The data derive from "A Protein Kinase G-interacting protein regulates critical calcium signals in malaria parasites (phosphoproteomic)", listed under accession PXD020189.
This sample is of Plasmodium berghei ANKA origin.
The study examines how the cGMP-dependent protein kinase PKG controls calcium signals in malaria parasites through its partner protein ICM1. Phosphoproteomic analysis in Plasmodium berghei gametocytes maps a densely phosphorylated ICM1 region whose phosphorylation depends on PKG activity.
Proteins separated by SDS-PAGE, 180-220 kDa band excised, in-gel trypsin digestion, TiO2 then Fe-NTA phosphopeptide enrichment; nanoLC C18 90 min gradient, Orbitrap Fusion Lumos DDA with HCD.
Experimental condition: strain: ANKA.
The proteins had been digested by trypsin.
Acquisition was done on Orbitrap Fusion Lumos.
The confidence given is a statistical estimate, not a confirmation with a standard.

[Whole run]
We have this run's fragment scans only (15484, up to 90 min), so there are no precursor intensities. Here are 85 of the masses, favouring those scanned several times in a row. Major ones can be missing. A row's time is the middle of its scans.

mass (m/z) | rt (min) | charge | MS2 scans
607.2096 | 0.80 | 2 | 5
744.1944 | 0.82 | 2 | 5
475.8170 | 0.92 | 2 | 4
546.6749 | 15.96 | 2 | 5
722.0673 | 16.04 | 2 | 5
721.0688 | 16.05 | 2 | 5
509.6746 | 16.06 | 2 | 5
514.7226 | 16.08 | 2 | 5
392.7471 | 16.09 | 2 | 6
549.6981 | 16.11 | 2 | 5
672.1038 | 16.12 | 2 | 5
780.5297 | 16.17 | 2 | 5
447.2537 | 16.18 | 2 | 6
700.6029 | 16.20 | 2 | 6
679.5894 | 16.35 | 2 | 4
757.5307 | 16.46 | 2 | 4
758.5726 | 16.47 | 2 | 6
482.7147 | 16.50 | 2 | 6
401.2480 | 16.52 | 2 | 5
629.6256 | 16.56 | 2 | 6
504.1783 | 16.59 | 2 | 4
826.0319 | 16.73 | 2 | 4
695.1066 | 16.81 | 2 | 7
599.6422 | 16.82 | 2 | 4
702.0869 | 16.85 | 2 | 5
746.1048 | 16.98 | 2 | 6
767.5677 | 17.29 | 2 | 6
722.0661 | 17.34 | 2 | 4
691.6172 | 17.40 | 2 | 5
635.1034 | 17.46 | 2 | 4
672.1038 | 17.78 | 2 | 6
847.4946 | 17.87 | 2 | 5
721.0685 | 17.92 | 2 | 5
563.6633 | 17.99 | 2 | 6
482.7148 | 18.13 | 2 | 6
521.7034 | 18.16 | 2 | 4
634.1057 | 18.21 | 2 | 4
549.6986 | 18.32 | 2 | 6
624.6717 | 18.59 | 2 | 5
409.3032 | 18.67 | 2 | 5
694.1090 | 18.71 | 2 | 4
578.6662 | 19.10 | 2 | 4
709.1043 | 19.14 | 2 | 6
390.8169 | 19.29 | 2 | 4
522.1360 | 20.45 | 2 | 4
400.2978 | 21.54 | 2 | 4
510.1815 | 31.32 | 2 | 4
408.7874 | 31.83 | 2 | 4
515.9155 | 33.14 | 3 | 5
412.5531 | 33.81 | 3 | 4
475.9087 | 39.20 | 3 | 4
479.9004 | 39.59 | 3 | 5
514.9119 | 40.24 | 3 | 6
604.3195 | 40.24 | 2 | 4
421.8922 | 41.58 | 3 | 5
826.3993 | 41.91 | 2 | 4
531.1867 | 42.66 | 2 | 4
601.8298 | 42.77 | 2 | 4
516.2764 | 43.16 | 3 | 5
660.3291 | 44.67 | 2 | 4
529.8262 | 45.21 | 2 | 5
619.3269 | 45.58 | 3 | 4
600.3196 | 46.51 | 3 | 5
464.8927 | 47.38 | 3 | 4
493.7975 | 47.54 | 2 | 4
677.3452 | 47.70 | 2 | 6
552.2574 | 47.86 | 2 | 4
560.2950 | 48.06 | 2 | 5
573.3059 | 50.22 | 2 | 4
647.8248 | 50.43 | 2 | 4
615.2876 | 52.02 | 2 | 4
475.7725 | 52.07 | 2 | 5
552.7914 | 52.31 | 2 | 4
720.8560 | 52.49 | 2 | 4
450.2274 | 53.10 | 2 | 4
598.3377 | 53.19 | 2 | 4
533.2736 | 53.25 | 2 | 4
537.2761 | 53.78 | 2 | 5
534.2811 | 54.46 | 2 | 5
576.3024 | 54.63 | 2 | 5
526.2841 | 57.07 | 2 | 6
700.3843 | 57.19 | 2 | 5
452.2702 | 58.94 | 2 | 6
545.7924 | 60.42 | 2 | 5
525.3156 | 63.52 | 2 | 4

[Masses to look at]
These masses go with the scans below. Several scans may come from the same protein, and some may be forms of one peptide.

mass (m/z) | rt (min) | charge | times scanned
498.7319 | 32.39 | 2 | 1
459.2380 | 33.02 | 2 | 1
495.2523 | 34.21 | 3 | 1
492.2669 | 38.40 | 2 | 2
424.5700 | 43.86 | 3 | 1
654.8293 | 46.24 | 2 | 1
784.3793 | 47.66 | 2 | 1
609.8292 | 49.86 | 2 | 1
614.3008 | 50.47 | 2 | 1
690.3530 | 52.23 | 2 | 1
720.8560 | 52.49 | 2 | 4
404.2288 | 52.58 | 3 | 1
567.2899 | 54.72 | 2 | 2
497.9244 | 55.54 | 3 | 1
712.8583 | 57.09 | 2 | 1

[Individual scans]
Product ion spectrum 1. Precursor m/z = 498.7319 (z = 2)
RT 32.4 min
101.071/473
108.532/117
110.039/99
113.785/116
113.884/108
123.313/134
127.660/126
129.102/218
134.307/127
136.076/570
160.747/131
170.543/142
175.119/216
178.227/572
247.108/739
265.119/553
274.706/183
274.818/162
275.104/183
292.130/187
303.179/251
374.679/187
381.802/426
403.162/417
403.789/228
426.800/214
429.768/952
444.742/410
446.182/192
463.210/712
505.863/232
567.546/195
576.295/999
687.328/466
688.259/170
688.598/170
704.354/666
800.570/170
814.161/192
Sequence: EYQLC[+57.0215]QR
Assignment confidence: almost certain, 99%
From: P-type Ca(2+) transporter (PBANKA_0207000, A0A509ADJ6)
Labelled peaks: 576.295 (y4); 463.210 (y3); 704.354 (y5); 136.076 (imm(Y)); 265.119 (a2); 101.071 (imm(Q)); 687.328 (y5-NH3); 403.162 (b3-H2O); 303.179 (y2); 175.119 (y1); 446.182 (y3-NH3); 292.130 (int. YQ); 275.104 (b2-H2O)

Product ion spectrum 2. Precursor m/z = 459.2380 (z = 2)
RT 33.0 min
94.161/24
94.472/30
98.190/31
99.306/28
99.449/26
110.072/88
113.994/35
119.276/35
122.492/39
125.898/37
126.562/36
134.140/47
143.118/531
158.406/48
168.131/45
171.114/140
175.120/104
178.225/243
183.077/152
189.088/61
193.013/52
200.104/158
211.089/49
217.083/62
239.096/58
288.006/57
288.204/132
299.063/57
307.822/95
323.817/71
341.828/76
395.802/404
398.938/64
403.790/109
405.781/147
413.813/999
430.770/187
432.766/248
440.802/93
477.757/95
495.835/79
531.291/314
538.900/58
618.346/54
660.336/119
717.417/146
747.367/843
Sequence: GLSENEIR
Assignment confidence: almost certain, 98%
From: P-type Ca(2+) transporter (PBANKA_0207000, A0A509ADJ6)
Labelled peaks: 747.367 (y6); 143.118 (a2); 531.291 (y4); 171.114 (b2); 288.204 (y2); 660.336 (y5); 175.120 (y1)

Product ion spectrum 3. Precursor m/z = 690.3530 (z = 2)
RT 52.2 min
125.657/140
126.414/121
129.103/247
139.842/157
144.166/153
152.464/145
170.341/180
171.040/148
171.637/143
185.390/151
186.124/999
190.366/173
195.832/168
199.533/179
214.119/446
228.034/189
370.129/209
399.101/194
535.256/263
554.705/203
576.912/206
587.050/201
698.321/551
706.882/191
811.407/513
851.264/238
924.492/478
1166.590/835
Sequence: NVGNAILYEC[+57.0215]VK
Assignment confidence: highly likely, 90%
From: AP-1 complex subunit gamma, putative (PBANKA_1319200, A0A509AS93)
Labelled peaks: 186.124 (a2); 1166.590 (y10); 698.321 (y5); 811.407 (y6); 924.492 (y7); 214.119 (b2); 535.256 (y4); 129.103 (y1-H2O)

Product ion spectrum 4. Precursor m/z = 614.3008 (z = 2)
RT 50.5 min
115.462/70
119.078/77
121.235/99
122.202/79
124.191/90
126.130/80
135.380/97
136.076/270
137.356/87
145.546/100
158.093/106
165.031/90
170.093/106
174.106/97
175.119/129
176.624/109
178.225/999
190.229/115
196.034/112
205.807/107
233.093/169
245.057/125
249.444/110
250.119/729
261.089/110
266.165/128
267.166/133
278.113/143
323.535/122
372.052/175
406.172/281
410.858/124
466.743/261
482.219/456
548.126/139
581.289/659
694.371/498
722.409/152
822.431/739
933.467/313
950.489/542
Sequence: NYQQIVFC[+57.0215]R
Assignment confidence: almost certain, 99%
From: P-type Ca(2+) transporter (PBANKA_0207000, A0A509ADJ6)
Labelled peaks: 822.431 (y6); 250.119 (a2); 581.289 (y4); 950.489 (y7); 694.371 (y5); 482.219 (y3); 933.467 (y7-NH3); 406.172 (b3); 136.076 (imm(Y)); 278.113 (b2); 175.119 (y1); 261.089 (b2-NH3); 158.093 (y1-NH3)

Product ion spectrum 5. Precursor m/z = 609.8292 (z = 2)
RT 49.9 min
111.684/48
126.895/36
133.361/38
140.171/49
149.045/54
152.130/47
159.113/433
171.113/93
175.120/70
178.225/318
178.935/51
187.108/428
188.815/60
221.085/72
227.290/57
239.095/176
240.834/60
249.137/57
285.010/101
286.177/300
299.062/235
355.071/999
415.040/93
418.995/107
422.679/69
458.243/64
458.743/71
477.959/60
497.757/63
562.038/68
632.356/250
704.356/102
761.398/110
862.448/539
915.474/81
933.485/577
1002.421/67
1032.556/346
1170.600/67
Sequence: SVVATEC[+57.0215]ALIR
Assignment confidence: almost certain, 99%
From: AP-1 complex subunit gamma, putative (PBANKA_1319200, A0A509AS93)
Labelled peaks: 933.485 (y8); 862.448 (y7); 159.113 (a2); 187.108 (b2); 1032.556 (y9); 286.177 (b3); 632.356 (y5); 761.398 (y6); 171.113 (int. VA); 915.474 (y8-H2O); 458.743 (y8-H2O++ isotope); 175.120 (y1); 458.243 (y8-H2O++)

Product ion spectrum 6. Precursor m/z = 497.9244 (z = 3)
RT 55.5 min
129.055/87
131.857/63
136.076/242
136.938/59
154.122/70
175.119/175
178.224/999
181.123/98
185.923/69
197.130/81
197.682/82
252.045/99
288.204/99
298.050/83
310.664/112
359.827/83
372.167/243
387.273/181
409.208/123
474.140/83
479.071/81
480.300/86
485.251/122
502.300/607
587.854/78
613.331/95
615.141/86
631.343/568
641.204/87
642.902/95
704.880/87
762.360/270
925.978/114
Sequence: YAHIYNVEDVLR
Assignment confidence: almost certain, 99%
From: P-type Ca(2+) transporter (PBANKA_0207000, A0A509ADJ6)
Labelled peaks: 502.300 (y4); 631.343 (y5); 762.360 (b6); 372.167 (b3); 136.076 (imm(Y)); 387.273 (y3); 175.119 (y1); 485.251 (b4); 288.204 (y2); 613.331 (y5-H2O)

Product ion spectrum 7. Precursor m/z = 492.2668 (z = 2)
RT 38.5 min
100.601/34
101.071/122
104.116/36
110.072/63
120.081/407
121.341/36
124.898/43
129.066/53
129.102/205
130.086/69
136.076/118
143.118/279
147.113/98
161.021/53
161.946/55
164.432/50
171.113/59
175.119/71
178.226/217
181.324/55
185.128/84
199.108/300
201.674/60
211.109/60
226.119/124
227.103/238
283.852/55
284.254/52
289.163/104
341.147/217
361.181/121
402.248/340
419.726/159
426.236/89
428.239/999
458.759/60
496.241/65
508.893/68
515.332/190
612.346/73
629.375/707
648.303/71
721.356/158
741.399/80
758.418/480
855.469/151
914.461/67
Sequence: GAPENIINR
Assignment confidence: almost certain, 99%
From: P-type Ca(2+) transporter (PBANKA_0207000, A0A509ADJ6)
Labelled peaks: 428.239 (y7++); 629.375 (y5); 758.418 (y6); 402.248 (y3); 199.108 (int. PE-CO); 227.103 (int. PE); 341.147 (int. PEN); 515.332 (y4); 419.726 (y7-NH3++); 855.469 (y7); 226.119 (b3); 101.071 (a2); 289.163 (y2); 612.346 (y5-NH3); 175.119 (y1); 129.066 (b2)

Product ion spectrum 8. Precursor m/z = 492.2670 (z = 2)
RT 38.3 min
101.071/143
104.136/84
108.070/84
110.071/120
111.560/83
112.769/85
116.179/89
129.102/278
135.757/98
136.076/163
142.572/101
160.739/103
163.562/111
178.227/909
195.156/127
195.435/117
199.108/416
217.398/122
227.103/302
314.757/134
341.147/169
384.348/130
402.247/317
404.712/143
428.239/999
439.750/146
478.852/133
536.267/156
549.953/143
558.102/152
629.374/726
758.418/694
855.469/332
The same precursor as scan 7 and at about the same time. The peaks in common include that scan's y3, y5, y6, y7 and y7++.
Sequence: GAPENIINR
Assignment confidence: almost certain, 99%
From: P-type Ca(2+) transporter (PBANKA_0207000, A0A509ADJ6)
Labelled peaks: 428.239 (y7++); 629.374 (y5); 758.418 (y6); 199.108 (int. PE-CO); 855.469 (y7); 402.247 (y3); 227.103 (int. PE); 341.147 (int. PEN); 101.071 (a2)

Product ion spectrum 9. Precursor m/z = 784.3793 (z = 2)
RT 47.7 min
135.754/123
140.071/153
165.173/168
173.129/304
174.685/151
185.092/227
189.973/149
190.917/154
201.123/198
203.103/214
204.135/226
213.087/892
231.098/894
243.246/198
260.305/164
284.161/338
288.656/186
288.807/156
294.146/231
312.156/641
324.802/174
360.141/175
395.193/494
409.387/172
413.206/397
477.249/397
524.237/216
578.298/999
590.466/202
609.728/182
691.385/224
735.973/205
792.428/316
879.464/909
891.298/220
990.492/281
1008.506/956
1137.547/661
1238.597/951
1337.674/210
Sequence: ETVTEESTITC[+57.0215]LGK
Assignment confidence: almost certain, 99%
From: Elongation factor 2, putative (PBANKA_1314800, A0A509AQB1)
Labelled peaks: 578.298 (y5); 1008.506 (y9); 1238.597 (y11); 879.464 (y8); 231.098 (b2); 213.087 (b2-H2O); 1137.547 (y10); 312.156 (b3-H2O); 477.249 (y4); 413.206 (b4-H2O); 792.428 (y7); 173.129 (int. TV-CO); 990.492 (y9-H2O); 204.135 (y2); 691.385 (y6); 203.103 (a2); 1337.674 (y12); 201.123 (int. TV); 360.141 (int. TEE)

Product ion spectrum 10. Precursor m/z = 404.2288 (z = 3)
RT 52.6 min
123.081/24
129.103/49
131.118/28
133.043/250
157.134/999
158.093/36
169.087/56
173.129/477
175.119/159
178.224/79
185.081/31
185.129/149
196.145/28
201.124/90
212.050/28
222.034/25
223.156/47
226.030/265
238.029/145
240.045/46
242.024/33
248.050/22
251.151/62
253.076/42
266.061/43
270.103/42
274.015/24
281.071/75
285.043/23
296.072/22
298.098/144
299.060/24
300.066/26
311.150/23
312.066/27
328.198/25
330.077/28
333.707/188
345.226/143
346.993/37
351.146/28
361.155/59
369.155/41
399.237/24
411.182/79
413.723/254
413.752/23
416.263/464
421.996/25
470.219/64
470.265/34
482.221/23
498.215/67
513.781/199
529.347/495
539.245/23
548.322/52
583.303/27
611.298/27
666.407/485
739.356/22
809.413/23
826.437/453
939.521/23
Sequence: AISLC[+57.0215]HLAGIR
Assignment confidence: almost certain, 99%
From: P-type Ca(2+) transporter (PBANKA_0207000, A0A509ADJ6)
Labelled peaks: 157.134 (a2); 529.347 (y5); 666.407 (y6); 173.129 (int. IS-CO); 416.263 (y4); 826.437 (y7); 413.723 (y7++); 133.043 (imm(C(cam))); 513.781 (y9++); 333.707 (y6++); 175.119 (y1); 185.129 (b2); 298.098 (int. C[+57.0215]H); 345.226 (y3); 201.124 (int. IS); 411.182 (int. LC[+57.0215]H); 498.215 (int. SLC[+57.0215]H); 251.151 (int. HL); 361.155 (int. SLC[+57.0215]); 223.156 (int. HL-CO); 270.103 (int. C[+57.0215]H-CO); 158.093 (y1-NH3); 470.265 (y8++); 328.198 (y3-NH3); 399.237 (y4-NH3); 939.521 (y8); 809.413 (y7-NH3); 482.221 (int. C[+57.0215]HLA)

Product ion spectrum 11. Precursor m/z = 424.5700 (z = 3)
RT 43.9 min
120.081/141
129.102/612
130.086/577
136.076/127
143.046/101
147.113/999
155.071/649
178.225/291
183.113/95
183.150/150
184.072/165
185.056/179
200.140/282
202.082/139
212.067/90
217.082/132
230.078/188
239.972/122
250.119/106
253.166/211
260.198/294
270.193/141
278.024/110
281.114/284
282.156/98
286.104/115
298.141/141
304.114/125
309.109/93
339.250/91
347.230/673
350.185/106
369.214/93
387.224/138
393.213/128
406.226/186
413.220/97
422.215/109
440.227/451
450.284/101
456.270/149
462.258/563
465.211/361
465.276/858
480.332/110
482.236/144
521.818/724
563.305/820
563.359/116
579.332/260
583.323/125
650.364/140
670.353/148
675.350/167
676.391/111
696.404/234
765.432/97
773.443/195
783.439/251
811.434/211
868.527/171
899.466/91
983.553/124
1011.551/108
Sequence: NDIRPLTDSLK
Assignment confidence: almost certain, 99%
From: P-type Ca(2+) transporter (PBANKA_0207000, A0A509ADJ6)
Labelled peaks: 147.113 (y1); 465.276 (y8++); 563.305 (y5); 521.818 (y9++); 347.230 (y3); 129.102 (y1-H2O); 130.086 (y1-NH3); 462.258 (y4); 260.198 (y2); 579.332 (y10++); 773.443 (y7); 230.078 (b2); 456.270 (y8-H2O++); 482.236 (b4-NH3); 270.193 (int. IR); 202.082 (a2); 387.224 (y7++); 217.082 (int. TD); 304.114 (int. TDS); 286.104 (int. TDS-H2O); 676.391 (y6); 480.332 (int. IRPL); 282.156 (y5++); 212.067 (b2-H2O)

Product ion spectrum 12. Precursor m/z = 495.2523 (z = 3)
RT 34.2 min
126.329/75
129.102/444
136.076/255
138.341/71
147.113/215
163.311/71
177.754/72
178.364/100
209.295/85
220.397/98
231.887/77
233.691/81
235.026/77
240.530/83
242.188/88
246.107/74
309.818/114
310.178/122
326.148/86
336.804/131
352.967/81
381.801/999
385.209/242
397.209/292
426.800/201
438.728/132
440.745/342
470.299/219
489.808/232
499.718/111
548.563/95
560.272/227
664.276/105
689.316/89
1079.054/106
Sequence: LKEVPNNEYSYK
Assignment confidence: almost certain, 99%
From: P-type Ca(2+) transporter (PBANKA_0207000, A0A509ADJ6)
Labelled peaks: 129.102 (y1-H2O); 397.209 (y3); 136.076 (imm(Y)); 560.272 (y4); 470.299 (b4); 147.113 (y1); 310.178 (y2); 689.316 (y5); 242.188 (b2); 326.148 (int. PNN)

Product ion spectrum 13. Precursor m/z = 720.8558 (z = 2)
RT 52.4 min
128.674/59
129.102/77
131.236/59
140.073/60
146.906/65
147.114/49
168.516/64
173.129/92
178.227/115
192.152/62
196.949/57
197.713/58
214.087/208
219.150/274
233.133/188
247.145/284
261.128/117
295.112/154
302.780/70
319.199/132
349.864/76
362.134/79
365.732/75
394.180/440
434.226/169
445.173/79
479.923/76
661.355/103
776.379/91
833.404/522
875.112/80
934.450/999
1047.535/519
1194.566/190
Sequence: VFM[+15.9949]ITGDNIDTAK
Assignment confidence: almost certain, 99%
From: P-type Ca(2+) transporter (PBANKA_0207000, A0A509ADJ6)
Labelled peaks: 934.450 (y9); 833.404 (y8); 1047.535 (y10); 394.180 (b3); 247.145 (b2); 219.150 (a2); 1194.566 (y11); 233.133 (int. M[+15.9949]I-CO); 434.226 (y4); 295.112 (int. FM[+15.9949]); 319.199 (y3); 261.128 (int. M[+15.9949]I); 661.355 (y6); 776.379 (y7); 129.102 (y1-H2O); 147.114 (y1)

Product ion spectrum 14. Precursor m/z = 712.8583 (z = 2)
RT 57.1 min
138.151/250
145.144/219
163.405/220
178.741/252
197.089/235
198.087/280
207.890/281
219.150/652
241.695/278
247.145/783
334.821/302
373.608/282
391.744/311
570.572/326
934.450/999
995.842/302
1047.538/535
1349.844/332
Against scan 13, this peptide measures about 16.00 Da lighter. Shared peaks include that scan's b2, y9 and y10.
Sequence: VFMITGDNIDTAK
Assignment confidence: highly likely, 90%
From: P-type Ca(2+) transporter (PBANKA_0207000, A0A509ADJ6)
Labelled peaks: 934.450 (y9); 247.145 (b2); 219.150 (a2); 1047.538 (y10)

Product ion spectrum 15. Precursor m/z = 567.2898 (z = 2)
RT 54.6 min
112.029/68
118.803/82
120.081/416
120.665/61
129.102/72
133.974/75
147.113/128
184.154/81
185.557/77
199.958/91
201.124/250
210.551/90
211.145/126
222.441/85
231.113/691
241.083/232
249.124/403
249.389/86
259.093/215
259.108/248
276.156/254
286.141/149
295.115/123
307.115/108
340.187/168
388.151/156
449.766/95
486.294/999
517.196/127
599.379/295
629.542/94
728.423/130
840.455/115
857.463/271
Sequence: EFEELPLEK
Assignment confidence: almost certain, 99%
From: P-type Ca(2+) transporter (PBANKA_0207000, A0A509ADJ6)
Labelled peaks: 486.294 (y4); 120.081 (imm(F)); 249.124 (a2); 599.379 (y5); 857.463 (y7); 276.156 (y2); 259.108 (b2-H2O); 241.083 (int. EE-H2O); 259.093 (int. EE); 340.187 (int. ELP); 388.151 (b3-H2O); 728.423 (y6); 147.113 (y1); 517.196 (b4-H2O); 211.145 (int. LP); 129.102 (y1-H2O)

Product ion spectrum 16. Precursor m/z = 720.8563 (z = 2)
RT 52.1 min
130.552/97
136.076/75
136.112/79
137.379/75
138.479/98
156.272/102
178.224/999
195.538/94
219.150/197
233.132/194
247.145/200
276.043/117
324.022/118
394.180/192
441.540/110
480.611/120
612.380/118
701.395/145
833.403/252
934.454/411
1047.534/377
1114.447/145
The same precursor as scan 13 and at about the same time. The peaks in common include that scan's b2, b3, y8, y9 and y10.
Sequence: VFM[+15.9949]ITGDNIDTAK
Assignment confidence: highly likely, 90%
From: P-type Ca(2+) transporter (PBANKA_0207000, A0A509ADJ6)
Labelled peaks: 934.454 (y9); 1047.534 (y10); 833.403 (y8); 247.145 (b2); 219.150 (a2); 394.180 (b3)

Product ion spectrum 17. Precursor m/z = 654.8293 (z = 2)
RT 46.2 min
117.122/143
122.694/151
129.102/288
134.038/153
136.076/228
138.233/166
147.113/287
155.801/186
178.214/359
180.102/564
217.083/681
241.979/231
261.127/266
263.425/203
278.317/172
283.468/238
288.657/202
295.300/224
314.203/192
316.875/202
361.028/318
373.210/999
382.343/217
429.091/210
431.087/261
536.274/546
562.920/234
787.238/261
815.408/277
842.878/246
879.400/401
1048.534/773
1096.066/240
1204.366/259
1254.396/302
Sequence: LM[+15.9949]GDIQVYPEK
Assignment confidence: highly likely, 90%
From: Elongation factor 2, putative (PBANKA_1314800, A0A509AQB1)
Labelled peaks: 373.210 (y3); 1048.534 (y9); 536.274 (y4); 129.102 (y1-H2O); 147.113 (y1); 261.127 (b2); 136.076 (imm(Y))

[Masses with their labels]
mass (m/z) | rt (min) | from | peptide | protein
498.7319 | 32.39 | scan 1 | EYQLC[+57.0215]QR | P-type Ca(2+) transporter (A0A509ADJ6)
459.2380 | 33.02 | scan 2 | GLSENEIR | P-type Ca(2+) transporter (A0A509ADJ6)
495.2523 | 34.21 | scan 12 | LKEVPNNEYSYK | P-type Ca(2+) transporter (A0A509ADJ6)
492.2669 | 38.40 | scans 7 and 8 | GAPENIINR | P-type Ca(2+) transporter (A0A509ADJ6)
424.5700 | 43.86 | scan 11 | NDIRPLTDSLK | P-type Ca(2+) transporter (A0A509ADJ6)
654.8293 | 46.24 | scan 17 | LM[+15.9949]GDIQVYPEK | Elongation factor 2, putative (A0A509AQB1)
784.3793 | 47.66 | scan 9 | ETVTEESTITC[+57.0215]LGK | Elongation factor 2, putative (A0A509AQB1)
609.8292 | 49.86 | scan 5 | SVVATEC[+57.0215]ALIR | AP-1 complex subunit gamma, putative (A0A509AS93)
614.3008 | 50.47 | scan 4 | NYQQIVFC[+57.0215]R | P-type Ca(2+) transporter (A0A509ADJ6)
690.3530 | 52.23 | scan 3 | NVGNAILYEC[+57.0215]VK | AP-1 complex subunit gamma, putative (A0A509AS93)
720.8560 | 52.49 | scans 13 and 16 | VFM[+15.9949]ITGDNIDTAK | P-type Ca(2+) transporter (A0A509ADJ6)
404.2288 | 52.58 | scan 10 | AISLC[+57.0215]HLAGIR | P-type Ca(2+) transporter (A0A509ADJ6)
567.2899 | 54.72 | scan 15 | EFEELPLEK | P-type Ca(2+) transporter (A0A509ADJ6)
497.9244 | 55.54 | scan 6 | YAHIYNVEDVLR | P-type Ca(2+) transporter (A0A509ADJ6)
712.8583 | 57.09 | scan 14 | VFMITGDNIDTAK | P-type Ca(2+) transporter (A0A509ADJ6)

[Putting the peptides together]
- Scans 1, 2, 4, 6, 7, 8, 10, 11, 12, 13, 14, 15 and 16: 10 peptides of P-type Ca(2+) transporter (PBANKA_0207000, A0A509ADJ6). These scans cover residues 7-18, 27-34, 384-390, 414-425, 619-627, 635-645, 709-732, 757-765 and 772-780 of its 1120 residues.
- Scans 3 and 5: 2 peptides of AP-1 complex subunit gamma, putative (PBANKA_1319200, A0A509AS93). These scans cover residues 23-33 and 364-375 of its 1067 residues.
- Scans 9 and 17: 2 peptides of Elongation factor 2, putative (PBANKA_1314800, A0A509AQB1). These scans cover residues 190-200 and 555-568 of its 832 residues.